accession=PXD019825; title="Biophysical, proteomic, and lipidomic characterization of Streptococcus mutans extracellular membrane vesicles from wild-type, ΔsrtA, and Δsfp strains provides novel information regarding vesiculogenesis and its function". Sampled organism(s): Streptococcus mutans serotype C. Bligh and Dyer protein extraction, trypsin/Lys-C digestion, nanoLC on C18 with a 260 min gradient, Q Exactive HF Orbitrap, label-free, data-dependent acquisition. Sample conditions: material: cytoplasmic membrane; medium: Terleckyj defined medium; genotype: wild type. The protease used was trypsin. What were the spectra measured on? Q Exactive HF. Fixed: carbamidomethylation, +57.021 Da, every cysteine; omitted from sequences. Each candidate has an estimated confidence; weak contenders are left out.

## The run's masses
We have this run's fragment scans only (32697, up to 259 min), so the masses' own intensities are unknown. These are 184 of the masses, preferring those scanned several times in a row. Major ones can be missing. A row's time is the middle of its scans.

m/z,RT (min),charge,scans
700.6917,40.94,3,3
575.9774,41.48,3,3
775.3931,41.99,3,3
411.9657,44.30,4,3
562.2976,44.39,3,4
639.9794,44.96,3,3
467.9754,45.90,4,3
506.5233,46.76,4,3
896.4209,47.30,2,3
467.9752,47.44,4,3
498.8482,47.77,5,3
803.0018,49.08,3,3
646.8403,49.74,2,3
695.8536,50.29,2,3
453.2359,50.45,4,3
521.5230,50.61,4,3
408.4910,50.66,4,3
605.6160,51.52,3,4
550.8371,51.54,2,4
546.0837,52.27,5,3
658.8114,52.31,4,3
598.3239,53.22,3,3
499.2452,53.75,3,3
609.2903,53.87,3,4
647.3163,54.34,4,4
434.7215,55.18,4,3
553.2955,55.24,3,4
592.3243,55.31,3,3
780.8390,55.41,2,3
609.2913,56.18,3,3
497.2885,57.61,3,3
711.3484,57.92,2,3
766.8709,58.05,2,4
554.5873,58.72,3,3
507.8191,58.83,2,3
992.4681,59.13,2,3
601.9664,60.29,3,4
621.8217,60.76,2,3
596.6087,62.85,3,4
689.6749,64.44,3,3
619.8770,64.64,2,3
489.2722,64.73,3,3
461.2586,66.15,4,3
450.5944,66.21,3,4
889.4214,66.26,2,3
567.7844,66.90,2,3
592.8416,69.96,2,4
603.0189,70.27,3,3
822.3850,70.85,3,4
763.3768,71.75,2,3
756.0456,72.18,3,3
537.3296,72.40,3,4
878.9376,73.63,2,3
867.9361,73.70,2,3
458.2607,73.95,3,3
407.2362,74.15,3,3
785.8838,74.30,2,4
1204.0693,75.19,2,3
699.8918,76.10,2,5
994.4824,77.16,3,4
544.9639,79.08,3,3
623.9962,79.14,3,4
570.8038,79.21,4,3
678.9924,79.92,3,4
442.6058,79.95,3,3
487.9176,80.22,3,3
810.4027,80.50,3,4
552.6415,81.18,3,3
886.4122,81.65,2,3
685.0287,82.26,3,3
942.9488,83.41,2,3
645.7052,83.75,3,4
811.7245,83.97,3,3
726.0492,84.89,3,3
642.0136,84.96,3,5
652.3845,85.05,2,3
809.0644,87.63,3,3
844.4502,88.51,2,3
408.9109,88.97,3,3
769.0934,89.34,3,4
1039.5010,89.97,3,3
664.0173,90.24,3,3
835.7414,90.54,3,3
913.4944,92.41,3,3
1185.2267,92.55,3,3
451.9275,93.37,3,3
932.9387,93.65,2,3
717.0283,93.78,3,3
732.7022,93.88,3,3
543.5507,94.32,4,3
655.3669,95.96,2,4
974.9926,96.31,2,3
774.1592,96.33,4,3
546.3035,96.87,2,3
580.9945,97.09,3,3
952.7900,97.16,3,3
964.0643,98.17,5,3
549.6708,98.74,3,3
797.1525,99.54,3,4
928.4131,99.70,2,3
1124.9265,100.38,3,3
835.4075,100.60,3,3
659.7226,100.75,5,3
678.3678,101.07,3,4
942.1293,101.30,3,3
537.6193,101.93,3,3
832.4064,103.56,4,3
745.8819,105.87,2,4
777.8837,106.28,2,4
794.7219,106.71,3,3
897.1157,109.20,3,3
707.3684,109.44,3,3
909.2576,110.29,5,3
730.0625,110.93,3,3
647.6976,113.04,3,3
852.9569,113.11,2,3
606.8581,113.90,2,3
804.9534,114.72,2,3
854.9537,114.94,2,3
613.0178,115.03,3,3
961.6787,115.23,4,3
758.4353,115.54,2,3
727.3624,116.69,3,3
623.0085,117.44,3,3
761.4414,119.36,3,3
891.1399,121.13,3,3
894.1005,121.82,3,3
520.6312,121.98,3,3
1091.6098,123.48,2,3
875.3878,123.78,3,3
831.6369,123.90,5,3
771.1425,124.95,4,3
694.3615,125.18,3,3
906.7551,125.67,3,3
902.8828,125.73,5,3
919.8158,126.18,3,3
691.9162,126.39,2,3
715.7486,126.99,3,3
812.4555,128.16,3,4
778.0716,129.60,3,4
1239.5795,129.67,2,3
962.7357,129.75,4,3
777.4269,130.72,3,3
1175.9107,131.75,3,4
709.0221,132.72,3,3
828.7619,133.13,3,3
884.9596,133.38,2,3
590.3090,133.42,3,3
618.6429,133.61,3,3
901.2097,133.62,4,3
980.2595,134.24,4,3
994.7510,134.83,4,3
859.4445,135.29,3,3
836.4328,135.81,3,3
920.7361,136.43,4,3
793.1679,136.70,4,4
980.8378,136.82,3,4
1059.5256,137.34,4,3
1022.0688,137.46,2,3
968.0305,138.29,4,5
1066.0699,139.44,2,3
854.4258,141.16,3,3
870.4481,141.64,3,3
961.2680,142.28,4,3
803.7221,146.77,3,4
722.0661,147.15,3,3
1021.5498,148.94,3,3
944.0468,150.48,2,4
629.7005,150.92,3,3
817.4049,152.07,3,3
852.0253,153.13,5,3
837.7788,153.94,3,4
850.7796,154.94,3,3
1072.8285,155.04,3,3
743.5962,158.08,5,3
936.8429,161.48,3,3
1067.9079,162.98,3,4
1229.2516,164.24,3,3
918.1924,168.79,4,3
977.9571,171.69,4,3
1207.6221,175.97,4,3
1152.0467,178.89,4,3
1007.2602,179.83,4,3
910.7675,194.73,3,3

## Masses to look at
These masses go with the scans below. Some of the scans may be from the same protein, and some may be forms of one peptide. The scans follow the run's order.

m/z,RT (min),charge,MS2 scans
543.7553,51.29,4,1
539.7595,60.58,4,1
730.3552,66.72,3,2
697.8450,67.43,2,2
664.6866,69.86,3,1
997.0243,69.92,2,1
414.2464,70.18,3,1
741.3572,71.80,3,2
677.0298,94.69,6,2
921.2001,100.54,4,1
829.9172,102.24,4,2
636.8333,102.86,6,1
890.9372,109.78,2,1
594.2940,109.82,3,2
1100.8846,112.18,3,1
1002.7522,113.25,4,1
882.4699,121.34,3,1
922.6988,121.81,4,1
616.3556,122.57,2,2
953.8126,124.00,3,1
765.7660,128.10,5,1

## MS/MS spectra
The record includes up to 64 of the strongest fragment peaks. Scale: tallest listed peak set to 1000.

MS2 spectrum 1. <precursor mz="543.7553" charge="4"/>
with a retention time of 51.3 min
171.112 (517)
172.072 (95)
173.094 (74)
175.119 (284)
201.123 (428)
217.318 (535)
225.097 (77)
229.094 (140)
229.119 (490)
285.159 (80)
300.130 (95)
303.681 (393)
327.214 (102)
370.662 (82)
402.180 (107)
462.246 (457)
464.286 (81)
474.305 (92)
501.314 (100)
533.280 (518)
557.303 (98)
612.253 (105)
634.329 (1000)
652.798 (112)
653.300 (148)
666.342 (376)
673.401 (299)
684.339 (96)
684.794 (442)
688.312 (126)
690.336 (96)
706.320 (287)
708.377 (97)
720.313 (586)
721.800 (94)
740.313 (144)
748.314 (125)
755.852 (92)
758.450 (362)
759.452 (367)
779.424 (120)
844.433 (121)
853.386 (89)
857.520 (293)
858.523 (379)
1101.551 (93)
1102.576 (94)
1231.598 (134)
ID: RGLM(+15.99)TDDDRYEAVTATWR (90%)
From: DNA-directed RNA polymerase subunit beta' (rpoC, Q8DS47)
Annotated peaks:
y(5)	634.329
b(12)²⁺	720.313
y(4)	533.280
b(4)-NH3²⁺	229.119
y(3)	462.246
b(11)²⁺	684.794
y(1)	175.119
b(3)	327.214
y(11)²⁺	684.339

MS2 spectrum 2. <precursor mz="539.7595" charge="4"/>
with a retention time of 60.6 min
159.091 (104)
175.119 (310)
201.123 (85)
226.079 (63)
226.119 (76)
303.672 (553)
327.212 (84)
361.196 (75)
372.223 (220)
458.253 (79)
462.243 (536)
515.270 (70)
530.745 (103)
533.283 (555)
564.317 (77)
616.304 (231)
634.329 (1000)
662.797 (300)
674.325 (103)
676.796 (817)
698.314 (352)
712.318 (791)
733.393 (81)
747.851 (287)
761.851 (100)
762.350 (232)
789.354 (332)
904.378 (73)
Against scan 1, the neutral mass is about 15.98 Da lighter. Shared peaks include that scan's b(3), y(1), y(3), y(4) and y(5). Shifted by that mass, divided by the ion's charge: that scan's b(11)²⁺ to 676.796, b(12)²⁺ to 712.318.
ID: RGLMTDDDRYEAVTATWR (99%)
From: DNA-directed RNA polymerase subunit beta' (rpoC, Q8DS47)
Annotated peaks:
y(5)	634.329
b(11)²⁺	676.796
b(12)²⁺	712.318
y(4)	533.283
y(3)	462.243
b(7)	789.354
y(1)	175.119
immonium W	159.091
b(6)	674.325
b(9)²⁺	530.745
b(13)²⁺	761.851
int VT	201.123
b(3)	327.212
y(6)	733.393
b(4)	458.253
y(2)	361.196
b(8)	904.378
y(4)-H2O	515.270

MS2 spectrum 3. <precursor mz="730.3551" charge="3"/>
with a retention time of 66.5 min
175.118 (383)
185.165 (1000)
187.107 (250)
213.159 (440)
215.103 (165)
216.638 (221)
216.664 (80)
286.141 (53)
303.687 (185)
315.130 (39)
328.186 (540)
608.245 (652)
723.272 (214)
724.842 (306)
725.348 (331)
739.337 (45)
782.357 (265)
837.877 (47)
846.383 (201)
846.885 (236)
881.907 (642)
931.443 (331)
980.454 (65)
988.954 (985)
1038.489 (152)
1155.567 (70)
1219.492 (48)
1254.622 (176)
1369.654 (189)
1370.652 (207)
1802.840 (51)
ID: LVDVAQDVIIREDDCGTDR (99%)
From: DNA-directed RNA polymerase subunit beta' (rpoC, Q8DS47)
Annotated peaks:
a(2)	185.165
y(17)²⁺	988.954
y(5)	608.245
y(15)²⁺	881.907
b(3)	328.186
b(2)	213.159
y(1)	175.118
y(12)²⁺ M+1	725.348
y(16)²⁺	931.443
y(12)²⁺	724.842
y(13)²⁺	782.357
int VD-CO	187.107
y(14)²⁺ M+1	846.885
y(6)	723.272
y(14)²⁺	846.383
int VD	215.103
y(18)²⁺	1038.489
int DVA	286.141
y(10)-NH3	1219.492
y(14)-NH3²⁺	837.877
int AQD	315.130

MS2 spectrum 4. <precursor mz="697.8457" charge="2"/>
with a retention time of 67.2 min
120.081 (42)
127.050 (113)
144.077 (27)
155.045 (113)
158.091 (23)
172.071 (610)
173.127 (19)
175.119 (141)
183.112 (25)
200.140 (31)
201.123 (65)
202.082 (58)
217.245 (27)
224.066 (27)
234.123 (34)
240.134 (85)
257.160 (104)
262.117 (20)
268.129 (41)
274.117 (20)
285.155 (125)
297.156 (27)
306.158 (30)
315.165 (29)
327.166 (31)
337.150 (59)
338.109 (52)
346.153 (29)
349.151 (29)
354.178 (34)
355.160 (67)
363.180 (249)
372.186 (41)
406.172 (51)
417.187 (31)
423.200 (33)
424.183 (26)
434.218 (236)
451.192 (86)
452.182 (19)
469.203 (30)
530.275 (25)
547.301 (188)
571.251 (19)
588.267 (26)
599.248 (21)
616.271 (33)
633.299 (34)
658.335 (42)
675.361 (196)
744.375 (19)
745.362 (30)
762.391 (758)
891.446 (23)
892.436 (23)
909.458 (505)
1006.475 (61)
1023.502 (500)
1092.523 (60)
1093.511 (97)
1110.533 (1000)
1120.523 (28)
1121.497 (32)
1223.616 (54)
ID: GNISNFSQLAGMR (99%)
From: DNA-directed RNA polymerase subunit beta' (rpoC, Q8DS47)
Annotated peaks:
y(10)	1110.533
y(7)	762.391
b(2)	172.071
y(8)	909.458
y(9)	1023.502
y(3)	363.180
y(4)	434.218
y(6)	675.361
y(5)	547.301
y(1)	175.119
b(3)	285.155
b(2)-NH3	155.045
a(3)	257.160
y(10)-NH3	1093.511
b(4)-NH3	355.160
int IS	201.123
y(9)-NH3	1006.475
y(10)-H2O	1092.523
int SN	202.082
y(11)	1223.616
immonium F	120.081
y(6)-NH3	658.335
b(3)-NH3	268.129
b(4)	372.186
b(4)-H2O	354.178
int NF-CO	234.123
b(6)	633.299
b(6)-NH3	616.271
y(4)-NH3	417.187
y(7)-NH3	745.362
y(2)	306.158
b(5)-NH3	469.203
int NIS	315.165
int SNF	349.151
y(3)-NH3	346.153
int NIS-H2O	297.156
a(2)	144.077
int IS-H2O	183.112
y(5)-NH3	530.275
y(8)-H2O	891.446
y(8)-NH3	892.436
y(1)-NH3	158.091
int NF	262.117
int IS-CO	173.127
y(7)-H2O	744.375

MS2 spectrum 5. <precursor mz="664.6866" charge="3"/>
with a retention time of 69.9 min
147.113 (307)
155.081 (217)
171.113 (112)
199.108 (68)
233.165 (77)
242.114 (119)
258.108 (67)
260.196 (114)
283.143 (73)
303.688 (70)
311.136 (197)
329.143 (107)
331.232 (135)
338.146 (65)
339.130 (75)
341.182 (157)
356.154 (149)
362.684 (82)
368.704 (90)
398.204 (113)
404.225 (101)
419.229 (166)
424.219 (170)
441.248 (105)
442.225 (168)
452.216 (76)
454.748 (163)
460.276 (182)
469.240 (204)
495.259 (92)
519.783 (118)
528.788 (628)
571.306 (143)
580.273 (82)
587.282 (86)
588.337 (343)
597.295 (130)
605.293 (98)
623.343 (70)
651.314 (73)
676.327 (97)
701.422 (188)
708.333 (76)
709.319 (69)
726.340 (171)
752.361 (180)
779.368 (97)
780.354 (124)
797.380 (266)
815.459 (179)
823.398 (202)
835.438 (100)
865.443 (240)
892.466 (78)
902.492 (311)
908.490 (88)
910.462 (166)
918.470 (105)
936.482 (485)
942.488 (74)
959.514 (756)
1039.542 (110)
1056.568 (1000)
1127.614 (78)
ID: TPDKYFLAPGSNIQEAIK (99%)
From: DNA-directed RNA polymerase subunit beta' (rpoC, Q8DS47)
Annotated peaks:
y(10)	1056.568
y(9)	959.514
y(10)²⁺	528.788
b(8)	936.482
y(5)	588.337
y(8)	902.492
y(1)	147.113
b(7)	865.443
int PG	155.081
int PGSNI	469.240
int YF	311.136
y(6)	701.422
y(4)	460.276
b(6)	752.361
y(7)	815.459
b(4)-H2O	424.219
b(4)	442.225
int PDK	341.182
int PGSN	356.154
y(5)-NH3	571.306
y(3)	331.232
int PGSNIQ	597.295
int PGS	242.114
y(10)-H2O²⁺	519.783
y(2)	260.196
a(2)	171.113
y(10)-NH3	1039.542
int QEA	329.143
b(8)-H2O	918.470
b(5)	605.293
int YFLA	495.259
a(8)	908.490
b(5)-H2O	587.282
y(11)	1127.614
y(9)-NH3	942.488
int YF-CO	283.143
int PDKYF	651.314
b(2)	199.108
int QE	258.108

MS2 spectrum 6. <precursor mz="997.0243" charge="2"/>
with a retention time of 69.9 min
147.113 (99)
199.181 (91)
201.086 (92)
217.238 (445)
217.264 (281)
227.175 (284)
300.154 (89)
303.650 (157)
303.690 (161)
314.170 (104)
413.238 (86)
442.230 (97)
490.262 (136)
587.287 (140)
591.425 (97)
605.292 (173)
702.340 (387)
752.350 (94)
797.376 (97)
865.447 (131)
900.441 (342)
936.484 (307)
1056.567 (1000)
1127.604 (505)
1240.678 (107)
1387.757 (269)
ID: TPDKYFLAPGSNIQEAIK as its M+1 isotope (90%)
From: DNA-directed RNA polymerase subunit beta' (rpoC, Q8DS47)
Annotated peaks:
y(10)	1056.567
y(11)	1127.604
b(8)	936.484
y(13)	1387.757
b(5)	605.292
b(5)-H2O	587.287
b(7)	865.447
y(12)	1240.678
int EAI	314.170
y(1)	147.113
b(4)	442.230
int EA	201.086

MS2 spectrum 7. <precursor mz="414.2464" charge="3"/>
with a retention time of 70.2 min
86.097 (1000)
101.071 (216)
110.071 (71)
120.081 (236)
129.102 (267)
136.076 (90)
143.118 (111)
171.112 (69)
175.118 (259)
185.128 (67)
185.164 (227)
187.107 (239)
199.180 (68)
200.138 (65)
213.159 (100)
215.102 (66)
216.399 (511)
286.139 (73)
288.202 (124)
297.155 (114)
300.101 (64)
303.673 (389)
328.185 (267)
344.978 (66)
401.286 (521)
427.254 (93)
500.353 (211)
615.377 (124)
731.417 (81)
Relative to scan 3, this peptide measures about 948.33 Da lighter. Recurring here: that scan's b(2), b(3) and y(1).
ID: LVDVAQDVIIR (99%)
From: DNA-directed RNA polymerase subunit beta' (rpoC, Q8DS47)
Annotated peaks:
immonium L/I	86.097
y(3)	401.286
b(3)	328.185
y(1)	175.118
int VD-CO	187.107
a(2)	185.164
immonium Q	101.071
y(4)	500.353
y(2)	288.202
y(5)	615.377
int VA-CO	143.118
b(2)	213.159
b(4)	427.254
int DVA	286.139
int VA	171.112
int VD	215.102

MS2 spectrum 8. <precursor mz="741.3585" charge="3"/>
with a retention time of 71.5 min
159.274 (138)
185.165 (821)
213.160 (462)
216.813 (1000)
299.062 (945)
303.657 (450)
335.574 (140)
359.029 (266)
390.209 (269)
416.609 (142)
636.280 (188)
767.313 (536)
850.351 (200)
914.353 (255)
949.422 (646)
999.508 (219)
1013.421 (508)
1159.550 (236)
ID: LVETQDAKNPIVM(+15.99)MMDSGAR (85%) or none of these (15%)
From: DNA-directed RNA polymerase subunit beta' (rpoC, Q8DS47)
Annotated peaks:
a(2)	185.165
y(9)-CH4SO	949.422
y(7)	767.313
y(9)	1013.421
b(2)	213.160
y(4)	390.209
y(8)	914.353
b(9)	999.508
y(8)-CH4SO	850.351
y(6)	636.280

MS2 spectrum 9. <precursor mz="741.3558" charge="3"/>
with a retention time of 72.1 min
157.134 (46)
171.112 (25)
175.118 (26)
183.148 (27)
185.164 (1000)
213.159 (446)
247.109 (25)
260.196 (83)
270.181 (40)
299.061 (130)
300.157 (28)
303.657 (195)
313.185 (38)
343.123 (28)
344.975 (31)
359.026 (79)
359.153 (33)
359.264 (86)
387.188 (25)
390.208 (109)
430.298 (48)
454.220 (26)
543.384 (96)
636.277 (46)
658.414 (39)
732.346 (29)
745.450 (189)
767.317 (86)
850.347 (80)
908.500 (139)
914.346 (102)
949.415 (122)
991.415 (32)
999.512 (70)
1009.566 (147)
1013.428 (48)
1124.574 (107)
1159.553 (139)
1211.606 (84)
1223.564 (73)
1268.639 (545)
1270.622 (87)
The same precursor as scan 8. Shared peaks include that scan's b(2), b(9), y(4), y(6), y(7), y(8) and y(9).
ID: LVETQDAKNPIVM(+15.99)MMDSGAR (90%)
From: DNA-directed RNA polymerase subunit beta' (rpoC, Q8DS47)
Annotated peaks:
a(2)	185.164
b(2)	213.159
y(11)-CH4SO	1159.553
y(4)	390.208
y(8)	914.346
y(7)	767.317
y(11)	1223.564
b(9)	999.512
y(9)	1013.428
y(6)	636.277
int ETQ	359.153
y(1)	175.118
int VM(+15.99)	247.109
Likely interfering peptide: LVGSDTYSDLAVIK [z=2] - y(2) 260.196, b(3) 270.181, y(3) 359.264, y(5) 543.384, y(6) 658.414, y(7) 745.450, y(12) 1268.639

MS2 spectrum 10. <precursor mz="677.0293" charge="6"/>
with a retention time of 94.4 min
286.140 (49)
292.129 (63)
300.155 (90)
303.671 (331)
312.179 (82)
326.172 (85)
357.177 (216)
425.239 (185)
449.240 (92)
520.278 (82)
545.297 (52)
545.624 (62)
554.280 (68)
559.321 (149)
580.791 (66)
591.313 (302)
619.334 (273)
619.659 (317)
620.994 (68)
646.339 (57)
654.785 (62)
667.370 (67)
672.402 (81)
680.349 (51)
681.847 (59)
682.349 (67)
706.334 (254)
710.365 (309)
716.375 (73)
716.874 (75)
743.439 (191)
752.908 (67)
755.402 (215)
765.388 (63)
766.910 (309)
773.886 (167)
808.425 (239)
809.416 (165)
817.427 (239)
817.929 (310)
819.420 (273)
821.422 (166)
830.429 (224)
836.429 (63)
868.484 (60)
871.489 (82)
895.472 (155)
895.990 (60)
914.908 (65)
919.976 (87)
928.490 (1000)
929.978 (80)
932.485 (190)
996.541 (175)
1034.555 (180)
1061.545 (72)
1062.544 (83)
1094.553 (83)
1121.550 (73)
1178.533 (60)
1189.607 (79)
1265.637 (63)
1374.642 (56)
ID: LKDLGYYHSTLAGLTVGIADIPVIDNKQEIIDAAHHR (99%)
From: DNA-directed RNA polymerase subunit beta' (rpoC, Q8DS47)
Annotated peaks:
y(16)²⁺	928.490
b(15)²⁺ M+1	817.929
b(13)²⁺	710.365
b(14)²⁺	766.910
y(5)	591.313
y(16)³⁺	619.334
y(7)	819.420
y(6)	706.334
b(15)-H2O²⁺	808.425
b(15)²⁺	817.427
y(14)²⁺	830.429
int GIAD	357.177
int DIPV	425.239
y(13)²⁺	773.886
y(14)-H2O²⁺	821.422
b(17)²⁺	895.472
y(3)	449.240
int IAD	300.155
y(16)-NH3²⁺	919.976
int DIP	326.172
y(9) M+1	1062.544
y(2)	312.179
y(4)	520.278
y(10)	1189.607
y(12)²⁺ M+1	716.874
y(12)²⁺	716.375
y(9)	1061.545
b(12)²⁺ M+1	682.349
b(10)-H2O²⁺	580.791
y(13)-NH3²⁺	765.388
b(7)-NH3	836.429
b(12)²⁺	681.847
b(11)²⁺	646.339
b(15)³⁺	545.297
int DLG	286.140

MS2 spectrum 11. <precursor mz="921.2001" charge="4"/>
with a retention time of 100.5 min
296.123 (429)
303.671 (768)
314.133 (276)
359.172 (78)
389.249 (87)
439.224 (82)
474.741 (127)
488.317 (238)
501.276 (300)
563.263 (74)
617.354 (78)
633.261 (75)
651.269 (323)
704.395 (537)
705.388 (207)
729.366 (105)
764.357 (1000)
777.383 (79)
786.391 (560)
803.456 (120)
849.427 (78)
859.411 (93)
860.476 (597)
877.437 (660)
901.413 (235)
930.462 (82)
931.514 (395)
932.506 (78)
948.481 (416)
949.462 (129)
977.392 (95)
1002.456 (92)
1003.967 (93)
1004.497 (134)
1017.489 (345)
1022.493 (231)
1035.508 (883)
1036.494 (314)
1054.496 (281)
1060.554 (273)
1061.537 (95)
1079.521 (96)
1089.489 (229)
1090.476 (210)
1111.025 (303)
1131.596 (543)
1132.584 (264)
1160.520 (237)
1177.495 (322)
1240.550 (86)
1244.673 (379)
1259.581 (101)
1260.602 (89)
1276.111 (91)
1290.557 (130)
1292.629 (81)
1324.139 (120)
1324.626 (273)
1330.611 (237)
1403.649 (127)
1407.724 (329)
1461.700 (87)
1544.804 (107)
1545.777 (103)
ID: HPETGEIIASPDTLITEDM(+15.99)AHYIAEAGVSEVTIR (99%)
From: DNA-directed RNA polymerase subunit beta' (rpoC, Q8DS47)
Annotated peaks:
b(7)	764.357
b(10)	1035.508
b(8)	877.437
y(8)	860.476
y(11)	1131.596
y(6)	704.395
int PDT-H2O	296.123
b(9)	948.481
y(9)	931.514
y(12)	1244.673
b(10)-H2O	1017.489
y(13)	1407.724
b(6)	651.269
y(20)²⁺	1111.025
y(19)²⁺	1054.496
int PDT	314.133
y(10)	1060.554
y(4)	488.317
b(13)-H2O	1330.611
b(29)³⁺	1022.493
b(9)²⁺	474.741
y(7)	803.456
y(24)²⁺	1324.139
y(14)	1544.804
y(18)²⁺	1003.967
b(8)-H2O	859.411
b(23)²⁺	1276.111
y(3)	389.249
b(14)	1461.700
b(8)²⁺	439.224
b(9)-H2O	930.462
y(5)	617.354
b(6)-H2O	633.261

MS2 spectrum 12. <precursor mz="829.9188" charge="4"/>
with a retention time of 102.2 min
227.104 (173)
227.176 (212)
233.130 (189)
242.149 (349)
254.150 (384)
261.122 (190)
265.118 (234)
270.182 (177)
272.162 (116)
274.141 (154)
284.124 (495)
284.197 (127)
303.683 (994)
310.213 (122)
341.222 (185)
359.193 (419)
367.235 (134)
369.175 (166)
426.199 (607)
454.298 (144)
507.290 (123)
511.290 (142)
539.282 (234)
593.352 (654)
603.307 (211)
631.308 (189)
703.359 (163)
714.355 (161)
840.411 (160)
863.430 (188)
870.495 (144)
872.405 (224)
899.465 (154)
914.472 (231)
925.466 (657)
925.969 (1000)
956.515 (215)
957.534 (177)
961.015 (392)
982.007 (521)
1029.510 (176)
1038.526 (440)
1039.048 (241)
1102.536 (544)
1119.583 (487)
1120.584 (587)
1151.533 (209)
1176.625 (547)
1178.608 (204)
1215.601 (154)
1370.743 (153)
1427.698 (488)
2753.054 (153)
ID: ILFNDIM(+15.99)PADLPYLQEPNNANLTDKTPDK (90%)
From: DNA-directed RNA polymerase subunit beta' (rpoC, Q8DS47)
Annotated peaks:
y(13)	1427.698
y(3)	359.193
b(2)	227.176
b(5)	603.307
b(7)	863.430
y(18)²⁺	1029.510
y(6)	703.359
y(13)²⁺	714.355
y(16)²⁺	899.465

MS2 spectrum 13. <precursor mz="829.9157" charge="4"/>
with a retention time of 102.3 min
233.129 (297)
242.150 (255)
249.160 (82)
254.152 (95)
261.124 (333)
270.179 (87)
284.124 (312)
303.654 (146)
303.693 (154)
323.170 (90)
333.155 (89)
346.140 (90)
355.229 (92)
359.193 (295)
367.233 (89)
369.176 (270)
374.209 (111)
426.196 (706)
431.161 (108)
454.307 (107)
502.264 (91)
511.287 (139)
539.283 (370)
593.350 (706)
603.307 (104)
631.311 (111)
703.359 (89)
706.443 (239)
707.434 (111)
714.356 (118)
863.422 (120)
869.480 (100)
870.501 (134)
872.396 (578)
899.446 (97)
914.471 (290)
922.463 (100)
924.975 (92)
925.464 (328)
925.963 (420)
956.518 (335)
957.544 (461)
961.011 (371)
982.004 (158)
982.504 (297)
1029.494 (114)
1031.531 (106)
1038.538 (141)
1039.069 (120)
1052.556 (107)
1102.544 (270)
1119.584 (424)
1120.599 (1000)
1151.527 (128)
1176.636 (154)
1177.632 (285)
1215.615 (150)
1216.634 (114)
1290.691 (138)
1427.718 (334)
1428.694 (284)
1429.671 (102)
Same precursor as scan 12 and at about the same time. Recurring here: scan 12's b(5), b(7), y(3), y(6), y(13), y(13)²⁺, y(16)²⁺ and y(18)²⁺.
ID: ILFNDIM(+15.99)PADLPYLQEPNNANLTDKTPDK (90%)
From: DNA-directed RNA polymerase subunit beta' (rpoC, Q8DS47)
Annotated peaks:
y(13)	1427.718
y(3)	359.193
b(7)	863.422
y(13)²⁺	714.356
y(11)	1216.634
y(18)²⁺	1029.494
b(9)	1031.531
b(5)	603.307
y(16)²⁺	899.446
y(6)	703.359

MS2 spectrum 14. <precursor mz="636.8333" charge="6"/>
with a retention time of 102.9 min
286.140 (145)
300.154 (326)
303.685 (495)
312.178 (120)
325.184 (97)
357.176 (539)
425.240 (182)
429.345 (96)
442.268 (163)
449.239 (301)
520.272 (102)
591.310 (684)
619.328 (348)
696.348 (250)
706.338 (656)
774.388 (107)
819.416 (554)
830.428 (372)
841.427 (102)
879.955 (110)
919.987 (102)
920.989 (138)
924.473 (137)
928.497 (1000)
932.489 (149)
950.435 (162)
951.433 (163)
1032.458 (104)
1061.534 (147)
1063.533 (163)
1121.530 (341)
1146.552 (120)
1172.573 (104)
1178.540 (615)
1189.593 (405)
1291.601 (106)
Relative to scan 10, the neutral mass is about 241.18 Da lighter. Shared peaks include that scan's y(5), y(6), y(7), y(9), y(10), y(14)²⁺, y(16)²⁺ and y(16)³⁺.
ID: DLGYYHSTLAGLTVGIADIPVIDNKQEIIDAAHHR (90%)
From: DNA-directed RNA polymerase subunit beta' (rpoC, Q8DS47)
Annotated peaks:
y(16)²⁺	928.497
y(5)	591.310
y(6)	706.338
b(11)	1178.540
y(7)	819.416
int GIAD	357.176
y(10)	1189.593
y(14)²⁺	830.428
y(16)³⁺	619.328
b(10)	1121.530
int IAD	300.154
y(3)	449.239
int DIPV	425.240
y(8)	932.489
y(9)	1061.534
b(3)	286.140
b(18)²⁺	924.473
y(2)	312.178
y(15)²⁺	879.955
y(10)-NH3	1172.573
b(9)-H2O	1032.458
y(16)-NH3²⁺	919.987
y(4)	520.272

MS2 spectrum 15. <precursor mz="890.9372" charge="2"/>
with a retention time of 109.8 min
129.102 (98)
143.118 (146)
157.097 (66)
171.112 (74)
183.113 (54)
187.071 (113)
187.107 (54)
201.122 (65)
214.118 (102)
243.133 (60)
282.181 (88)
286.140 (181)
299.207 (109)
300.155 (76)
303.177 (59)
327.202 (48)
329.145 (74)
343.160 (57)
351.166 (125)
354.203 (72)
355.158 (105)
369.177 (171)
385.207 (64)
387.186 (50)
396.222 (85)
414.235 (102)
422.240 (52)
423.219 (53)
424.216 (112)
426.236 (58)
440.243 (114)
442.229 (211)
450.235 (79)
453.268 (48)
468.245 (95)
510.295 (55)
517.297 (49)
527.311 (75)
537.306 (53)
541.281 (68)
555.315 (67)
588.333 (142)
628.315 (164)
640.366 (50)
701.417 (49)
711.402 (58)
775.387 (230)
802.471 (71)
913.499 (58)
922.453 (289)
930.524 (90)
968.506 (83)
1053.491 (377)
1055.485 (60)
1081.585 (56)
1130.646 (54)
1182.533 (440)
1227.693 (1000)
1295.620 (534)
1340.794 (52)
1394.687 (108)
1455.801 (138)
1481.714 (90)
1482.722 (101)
ID: EGLSVLEMFFSTHGAR (99%)
From: DNA-directed RNA polymerase subunit beta' (rpoC, Q8DS47)
Annotated peaks:
y(11)	1295.620
y(10)	1182.533
y(9)	1053.491
y(8)	922.453
y(7)	775.387
b(4)-H2O	369.177
y(6)	628.315
b(2)	187.071
y(12)	1394.687
y(13) M+1	1482.722
b(5)-H2O	468.245
y(13)	1481.714
b(3)	300.155
y(5)	541.281
y(3)	303.177
b(4)	387.186
Likely interfering peptide: GVGIDIPTVQTIAQEIK [z=2] - b(2) 157.097, b(3) 214.118, b(4) 327.202, b(5) 442.229, y(4) 517.297, b(6) 555.315, y(5) 588.333, y(6) 701.417, y(7) 802.471, y(8) 930.524, b(11) 1081.585, y(10) 1130.646, y(11) 1227.693, y(13) 1455.801

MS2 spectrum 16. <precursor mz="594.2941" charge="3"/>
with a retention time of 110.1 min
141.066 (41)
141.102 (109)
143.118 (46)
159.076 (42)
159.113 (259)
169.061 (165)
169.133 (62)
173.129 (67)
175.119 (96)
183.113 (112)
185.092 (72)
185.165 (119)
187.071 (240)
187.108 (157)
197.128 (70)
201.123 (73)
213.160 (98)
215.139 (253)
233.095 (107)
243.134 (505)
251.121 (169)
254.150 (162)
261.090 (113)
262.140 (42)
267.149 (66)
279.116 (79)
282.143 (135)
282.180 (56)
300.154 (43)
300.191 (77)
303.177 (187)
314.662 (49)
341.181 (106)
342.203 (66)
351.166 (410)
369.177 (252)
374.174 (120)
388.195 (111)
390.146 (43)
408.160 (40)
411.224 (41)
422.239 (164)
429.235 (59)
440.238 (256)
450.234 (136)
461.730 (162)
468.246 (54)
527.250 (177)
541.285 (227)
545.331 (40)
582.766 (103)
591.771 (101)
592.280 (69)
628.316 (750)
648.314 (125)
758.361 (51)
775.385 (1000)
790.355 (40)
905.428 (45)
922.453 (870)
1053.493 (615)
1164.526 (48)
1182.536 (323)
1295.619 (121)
The same neutral mass as scan 15, in a different charge state and at about the same time. Shared peaks include that scan's y(3), y(5), y(6), y(7), y(8), y(9), y(10) and y(11).
ID: EGLSVLEMFFSTHGAR (99%)
From: DNA-directed RNA polymerase subunit beta' (rpoC, Q8DS47)
Annotated peaks:
y(7)	775.385
y(8)	922.453
y(6)	628.316
y(9)	1053.493
int LE	243.134
y(10)	1182.536
int SV-CO	159.113
y(4)	440.238
int LE-CO	215.139
b(4)-H2O	369.177
b(2)	187.071
y(5)	541.285
y(3)	303.177
y(9)²⁺	527.250
int MF-CO	251.121
b(2)-H2O	169.061
y(8)²⁺	461.730
int SV	187.108
b(3)-H2O	282.143
y(11)²⁺	648.314
y(11)	1295.619
int LEM	374.174
int VL-CO	185.165
int EM	261.090
int LS-H2O	183.113
y(7)²⁺	388.195
int EM-CO	233.095
y(10)-H2O²⁺	582.766
y(10)²⁺	591.771
int VL	213.160
y(1)	175.119
int MF	279.116
int LSV	300.191
int LS	201.123
int LS-CO	173.129
int VLE	342.203
int SVLE	429.235
int LSV-H2O	282.180
b(5)-H2O	468.246
y(7)-NH3	758.361
y(6)²⁺	314.662
y(10)-H2O	1164.526
y(8)-NH3	905.428
int EMF-H2O	390.146
b(3)	300.154
y(5)-H2O²⁺	262.140
a(2)	159.076
int EMF	408.160

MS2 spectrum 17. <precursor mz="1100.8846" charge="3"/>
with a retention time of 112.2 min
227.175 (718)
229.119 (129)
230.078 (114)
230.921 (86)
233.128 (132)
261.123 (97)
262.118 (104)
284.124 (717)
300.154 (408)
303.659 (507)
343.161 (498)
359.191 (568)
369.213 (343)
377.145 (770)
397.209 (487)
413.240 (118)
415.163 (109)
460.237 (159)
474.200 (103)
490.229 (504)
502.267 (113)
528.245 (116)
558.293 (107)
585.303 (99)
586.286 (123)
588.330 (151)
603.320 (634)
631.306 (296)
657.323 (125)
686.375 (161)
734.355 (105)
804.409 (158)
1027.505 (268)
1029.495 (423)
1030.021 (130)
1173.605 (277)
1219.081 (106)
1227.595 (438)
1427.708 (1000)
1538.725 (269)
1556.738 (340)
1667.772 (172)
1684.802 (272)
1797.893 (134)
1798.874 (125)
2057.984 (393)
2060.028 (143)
Compared with scan 13, this peptide measures about 16.00 Da lighter. Shared peaks include scan 13's b(5), y(3), y(13) and y(18)²⁺.
ID: ILFNDIMPADLPYLQEPNNANLTDKTPDK (90%)
From: DNA-directed RNA polymerase subunit beta' (rpoC, Q8DS47)
Annotated peaks:
y(13)	1427.708
int FND	377.145
b(2)	227.175
int PAD	284.124
b(5)	603.320
y(3)	359.191
int LFND	490.229
int NDI	343.161
int PADL	397.209
y(22)²⁺	1227.595
y(18)²⁺	1029.495
int ADL	300.154
y(18)	2057.984
y(14)	1556.738
int PYLQE	631.306
y(15)	1684.802
y(14)-H2O	1538.725
y(15)-NH3	1667.772
y(4)	460.237
y(7)	804.409
y(5)	588.330
y(16)	1797.893
int PY-CO	233.128
int DI	229.119
y(12)-NH3²⁺	657.323
b(5)-NH3	586.286
int ND	230.078
int PYLQ	502.267
int MPAD	415.163
y(22)-NH3²⁺	1219.081
int FN	262.118
int NDIM	474.200
b(5)-H2O	585.303
int PY	261.123

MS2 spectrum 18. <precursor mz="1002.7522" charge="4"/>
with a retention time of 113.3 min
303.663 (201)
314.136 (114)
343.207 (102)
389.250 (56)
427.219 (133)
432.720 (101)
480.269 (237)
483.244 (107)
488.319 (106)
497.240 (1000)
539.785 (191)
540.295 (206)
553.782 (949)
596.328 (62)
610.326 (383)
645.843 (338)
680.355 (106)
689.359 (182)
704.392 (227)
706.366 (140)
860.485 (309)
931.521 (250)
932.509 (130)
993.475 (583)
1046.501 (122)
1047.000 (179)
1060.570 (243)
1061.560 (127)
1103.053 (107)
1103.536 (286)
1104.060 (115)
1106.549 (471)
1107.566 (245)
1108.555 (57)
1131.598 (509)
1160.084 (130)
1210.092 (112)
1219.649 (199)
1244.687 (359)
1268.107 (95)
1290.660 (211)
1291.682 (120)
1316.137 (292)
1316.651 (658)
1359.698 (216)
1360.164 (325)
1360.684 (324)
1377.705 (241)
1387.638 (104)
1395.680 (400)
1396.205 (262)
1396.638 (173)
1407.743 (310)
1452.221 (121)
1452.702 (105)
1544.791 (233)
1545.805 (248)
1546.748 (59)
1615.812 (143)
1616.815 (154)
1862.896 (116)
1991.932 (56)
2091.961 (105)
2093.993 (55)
Relative to scan 11, the neutral mass is about 326.21 Da heavier. Shared peaks include scan 11's y(6), y(8), y(9), y(10), y(11), y(12), y(13) and y(14).
ID: SVRHPETGEIIASPDTLITEDMAHYIAEAGVSEVTIR (99%)
From: DNA-directed RNA polymerase subunit beta' (rpoC, Q8DS47)
Annotated peaks:
b(9)²⁺	497.240
b(10)²⁺	553.782
b(9)	993.475
y(11)	1131.598
b(10)	1106.549
b(11)²⁺	610.326
y(12)	1244.687
b(12)²⁺	645.843
b(13)-NH3	1360.684
y(13)	1407.743
y(8)	860.485
y(24)²⁺	1316.137
y(9)	931.521
y(14) M+1	1545.805
y(10)	1060.570
b(13)	1377.705
b(4)	480.269
y(14)	1544.791
y(6)	704.392
b(13)-H2O	1359.698
b(12)	1290.660
b(11)	1219.649
b(13)²⁺	689.359
y(19)²⁺ M+1	1047.000
y(15) M+1	1616.815
y(15)	1615.812
b(6)	706.366
int PDTL	427.219
y(19)²⁺	1046.501
int PDT	314.136
y(22)²⁺	1210.092
y(20)²⁺	1103.053
y(4)	488.319
b(13)-H2O²⁺	680.355
y(19)	2091.961
b(3)	343.207
b(8)²⁺	432.720
y(3)	389.250

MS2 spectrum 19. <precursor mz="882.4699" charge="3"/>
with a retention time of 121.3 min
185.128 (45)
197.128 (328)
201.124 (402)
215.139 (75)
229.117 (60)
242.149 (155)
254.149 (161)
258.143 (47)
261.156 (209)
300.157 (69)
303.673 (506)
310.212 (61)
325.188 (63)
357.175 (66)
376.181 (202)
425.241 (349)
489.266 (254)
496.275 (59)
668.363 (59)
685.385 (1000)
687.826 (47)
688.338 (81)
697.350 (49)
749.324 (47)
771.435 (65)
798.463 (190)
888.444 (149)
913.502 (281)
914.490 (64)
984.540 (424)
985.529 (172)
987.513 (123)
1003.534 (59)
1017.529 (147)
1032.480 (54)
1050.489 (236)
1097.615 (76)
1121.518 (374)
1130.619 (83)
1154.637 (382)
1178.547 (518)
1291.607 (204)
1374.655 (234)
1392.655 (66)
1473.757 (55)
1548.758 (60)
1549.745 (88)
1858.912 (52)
ID: DLGYYHSTLAGLTVGIADIPVIDNK (99%)
From: DNA-directed RNA polymerase subunit beta' (rpoC, Q8DS47)
Annotated peaks:
y(6)	685.385
b(11)	1178.547
y(9)	984.540
a(2)	201.124
y(11)	1154.637
b(10)	1121.518
int DIPV	425.241
int PV	197.128
y(8)	913.502
y(4)	489.266
b(9)	1050.489
b(13)-H2O	1374.655
y(2)	261.156
b(12)	1291.607
y(3)	376.181
y(7)	798.463
int LAG	242.149
y(10)	1097.615
int TL	215.139
b(13)	1392.655
int GIAD	357.175
int IPV	310.212
b(2)	229.117
b(15)	1548.758
y(6)-NH3	668.363
b(14)-H2O	1473.757
b(9)-H2O	1032.480
b(13)-H2O²⁺	687.826
b(6)	749.324
a(3)	258.143
int LA	185.128

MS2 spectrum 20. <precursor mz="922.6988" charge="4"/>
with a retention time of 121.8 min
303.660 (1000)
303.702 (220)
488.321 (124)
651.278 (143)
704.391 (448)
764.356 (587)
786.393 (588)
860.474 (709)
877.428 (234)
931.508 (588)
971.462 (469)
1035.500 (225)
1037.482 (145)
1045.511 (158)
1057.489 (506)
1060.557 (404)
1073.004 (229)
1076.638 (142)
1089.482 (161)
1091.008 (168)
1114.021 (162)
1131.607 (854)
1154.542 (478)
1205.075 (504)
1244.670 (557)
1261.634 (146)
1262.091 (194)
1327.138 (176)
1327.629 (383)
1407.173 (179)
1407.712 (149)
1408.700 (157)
ID: HPETGEIIASPDTLITEDMAHYIAEAGVSEVTIR, carrying a sodium ion in place of a proton (+21.982 Da) at an undetermined site (40%) or none of these (60%)
From: DNA-directed RNA polymerase subunit beta' (rpoC, Q8DS47), if the peptide is right
Annotated peaks:
y(11)	1131.607
y(8)	860.474
y(9)	931.508
b(7)	764.356
y(12)	1244.670
y(19)²⁺	1057.489
b(18)²⁺	971.462
y(6)	704.391
y(10)	1060.557
y(24)²⁺ M+1	1327.629
b(8)	877.428
b(10)	1035.500
y(24)²⁺	1327.138
y(20)²⁺	1114.021
y(13)	1407.712
b(6)	651.278
y(4)	488.321

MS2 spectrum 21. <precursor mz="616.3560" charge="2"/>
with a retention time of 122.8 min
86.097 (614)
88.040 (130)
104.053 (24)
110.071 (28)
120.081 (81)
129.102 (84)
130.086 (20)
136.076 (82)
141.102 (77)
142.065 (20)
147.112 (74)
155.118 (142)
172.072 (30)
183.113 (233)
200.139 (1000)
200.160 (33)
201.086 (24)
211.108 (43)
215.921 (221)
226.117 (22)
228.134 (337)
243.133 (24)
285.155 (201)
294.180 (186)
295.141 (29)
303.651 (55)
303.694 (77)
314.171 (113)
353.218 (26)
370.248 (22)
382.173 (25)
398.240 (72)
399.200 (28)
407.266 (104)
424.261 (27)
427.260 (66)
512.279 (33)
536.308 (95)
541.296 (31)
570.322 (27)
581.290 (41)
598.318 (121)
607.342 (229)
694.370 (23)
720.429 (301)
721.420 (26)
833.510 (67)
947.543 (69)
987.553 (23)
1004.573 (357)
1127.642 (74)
ID: NLGNIIAEIFK (99%)
From: DNA-directed RNA polymerase subunit beta' (rpoC, Q8DS47)
Annotated peaks:
a(2)	200.139
immonium L/I	86.097
y(9)	1004.573
b(2)	228.134
y(6)	720.429
y(5)	607.342
b(3)	285.155
y(2)	294.180
int IAE	314.171
y(3)	407.266
y(4)	536.308
y(1)-H2O	129.102
immonium F	120.081
y(1)	147.112
int LGNI	398.240
y(8)	947.543
y(7)	833.510
b(2)-NH3	211.108
b(5)	512.279
int GN	172.072
b(4)	399.200
b(4)-NH3	382.173
int EI	243.133
int AE	201.086
y(9)-NH3	987.553
y(1)-NH3	130.086

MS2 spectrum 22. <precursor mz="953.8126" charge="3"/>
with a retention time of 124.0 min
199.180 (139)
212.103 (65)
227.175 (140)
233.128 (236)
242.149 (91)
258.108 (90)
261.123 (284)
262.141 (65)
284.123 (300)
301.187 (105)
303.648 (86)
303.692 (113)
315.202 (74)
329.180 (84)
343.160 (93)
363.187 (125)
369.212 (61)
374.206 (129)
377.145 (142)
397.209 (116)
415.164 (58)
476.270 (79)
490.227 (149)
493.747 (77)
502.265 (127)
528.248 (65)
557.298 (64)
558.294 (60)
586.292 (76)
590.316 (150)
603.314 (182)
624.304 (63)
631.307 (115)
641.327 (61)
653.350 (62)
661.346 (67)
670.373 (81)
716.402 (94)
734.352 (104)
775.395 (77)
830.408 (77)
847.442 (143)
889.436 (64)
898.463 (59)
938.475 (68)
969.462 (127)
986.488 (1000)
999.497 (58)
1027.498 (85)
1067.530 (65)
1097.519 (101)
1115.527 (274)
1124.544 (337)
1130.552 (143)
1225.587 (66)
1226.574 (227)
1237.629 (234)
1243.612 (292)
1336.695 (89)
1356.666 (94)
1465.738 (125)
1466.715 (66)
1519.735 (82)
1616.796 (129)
Compared with scan 17, this peptide measures about 441.22 Da lighter. Shared peaks include scan 17's b(2) and b(5). Shifted by that mass: that scan's y(7) to 363.187 (y(3) here), y(13) to 986.488 (y(9) here), y(14) to 1115.527 (y(10) here), y(15) to 1243.612 (y(11) here), y(16) to 1356.666 (y(12) here).
ID: ILFNDIMPADLPYLQEPNNANLTDK (99%)
From: DNA-directed RNA polymerase subunit beta' (rpoC, Q8DS47)
Annotated peaks:
y(9)	986.488
int PAD	284.123
y(11)	1243.612
int PY	261.123
y(10)	1115.527
int PY-CO	233.128
y(11)-NH3	1226.574
b(5)	603.314
y(5)	590.316
int LFND	490.227
b(7)	847.442
b(10)	1130.552
int FND	377.145
b(2)	227.175
a(2)	199.180
int LPY	374.206
y(14)	1616.796
int PYLQ	502.265
y(9)-NH3	969.462
y(3)	363.187
int PADL	397.209
int PYLQE	631.307
y(10)-H2O	1097.519
y(12)	1356.666
b(6)	716.402
int NDI	343.160
int LQ	242.149
int QE	258.108
int NLT	329.180
y(13)	1519.735
y(4)	476.270
y(9)²⁺	493.747
y(7)	775.395
b(7)-NH3	830.408
b(5)-NH3	586.292
y(6)	661.346
y(11)-H2O	1225.587
int PN	212.103
y(2)	262.141
y(8)	889.436
int MPAD	415.164

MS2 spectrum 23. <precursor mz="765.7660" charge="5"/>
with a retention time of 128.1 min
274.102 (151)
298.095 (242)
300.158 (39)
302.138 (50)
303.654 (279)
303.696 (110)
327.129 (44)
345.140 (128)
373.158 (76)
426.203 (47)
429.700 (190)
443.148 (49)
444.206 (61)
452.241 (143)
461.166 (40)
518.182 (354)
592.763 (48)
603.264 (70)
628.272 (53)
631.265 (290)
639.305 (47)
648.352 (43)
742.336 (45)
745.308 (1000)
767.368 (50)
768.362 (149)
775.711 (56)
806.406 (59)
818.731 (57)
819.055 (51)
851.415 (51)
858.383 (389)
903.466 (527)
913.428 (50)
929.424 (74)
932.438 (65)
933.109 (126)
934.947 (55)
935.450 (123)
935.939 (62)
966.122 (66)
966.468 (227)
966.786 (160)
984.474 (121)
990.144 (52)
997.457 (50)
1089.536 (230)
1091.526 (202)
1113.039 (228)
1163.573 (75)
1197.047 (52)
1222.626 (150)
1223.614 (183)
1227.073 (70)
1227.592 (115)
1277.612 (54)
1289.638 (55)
ID: no reliable match

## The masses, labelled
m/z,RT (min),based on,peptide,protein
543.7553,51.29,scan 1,RGLM(+15.99)TDDDRYEAVTATWR,rpoC
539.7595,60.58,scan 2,RGLMTDDDRYEAVTATWR,rpoC
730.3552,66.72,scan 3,LVDVAQDVIIREDDCGTDR,rpoC
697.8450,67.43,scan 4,GNISNFSQLAGMR,rpoC
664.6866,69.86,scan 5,TPDKYFLAPGSNIQEAIK,rpoC
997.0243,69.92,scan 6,TPDKYFLAPGSNIQEAIK as its M+1 isotope,rpoC
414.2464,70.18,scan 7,LVDVAQDVIIR,rpoC
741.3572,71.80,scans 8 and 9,LVETQDAKNPIVM(+15.99)MMDSGAR,rpoC
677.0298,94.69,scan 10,LKDLGYYHSTLAGLTVGIADIPVIDNKQEIIDAAHHR,rpoC
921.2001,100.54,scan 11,HPETGEIIASPDTLITEDM(+15.99)AHYIAEAGVSEVTIR,rpoC
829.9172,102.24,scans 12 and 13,ILFNDIM(+15.99)PADLPYLQEPNNANLTDKTPDK,rpoC
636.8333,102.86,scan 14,DLGYYHSTLAGLTVGIADIPVIDNKQEIIDAAHHR,rpoC
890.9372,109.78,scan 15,EGLSVLEMFFSTHGAR,rpoC
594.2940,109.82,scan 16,EGLSVLEMFFSTHGAR,rpoC
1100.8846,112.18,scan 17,ILFNDIMPADLPYLQEPNNANLTDKTPDK,rpoC
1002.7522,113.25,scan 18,SVRHPETGEIIASPDTLITEDMAHYIAEAGVSEVTIR,rpoC
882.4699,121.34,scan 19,DLGYYHSTLAGLTVGIADIPVIDNK,rpoC
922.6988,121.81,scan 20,HPETGEIIASPDTLITEDMAHYIAEAGVSEVTIR with a sodium ion in place of a proton (+21.982 Da) (unlocalised) (only a guess),"rpoC, if the peptide is right"
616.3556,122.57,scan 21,NLGNIIAEIFK,rpoC
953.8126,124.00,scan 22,ILFNDIMPADLPYLQEPNNANLTDK,rpoC
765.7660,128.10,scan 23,unassigned,-

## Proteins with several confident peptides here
- Scans 1, 2, 3, 4, 5, 6, 7, 8, 9, 10, 11, 12, 13, 14, 15, 16, 17, 18, 19, 21 and 22: 15 peptides of DNA-directed RNA polymerase subunit beta' (rpoC, Q8DS47). These scans cover residues 566-608, 620-630, 644-680, 690-707, 717-749, 770-785, 805-823 and 852-888 of its 1209 residues. Scan 20 may belong here too.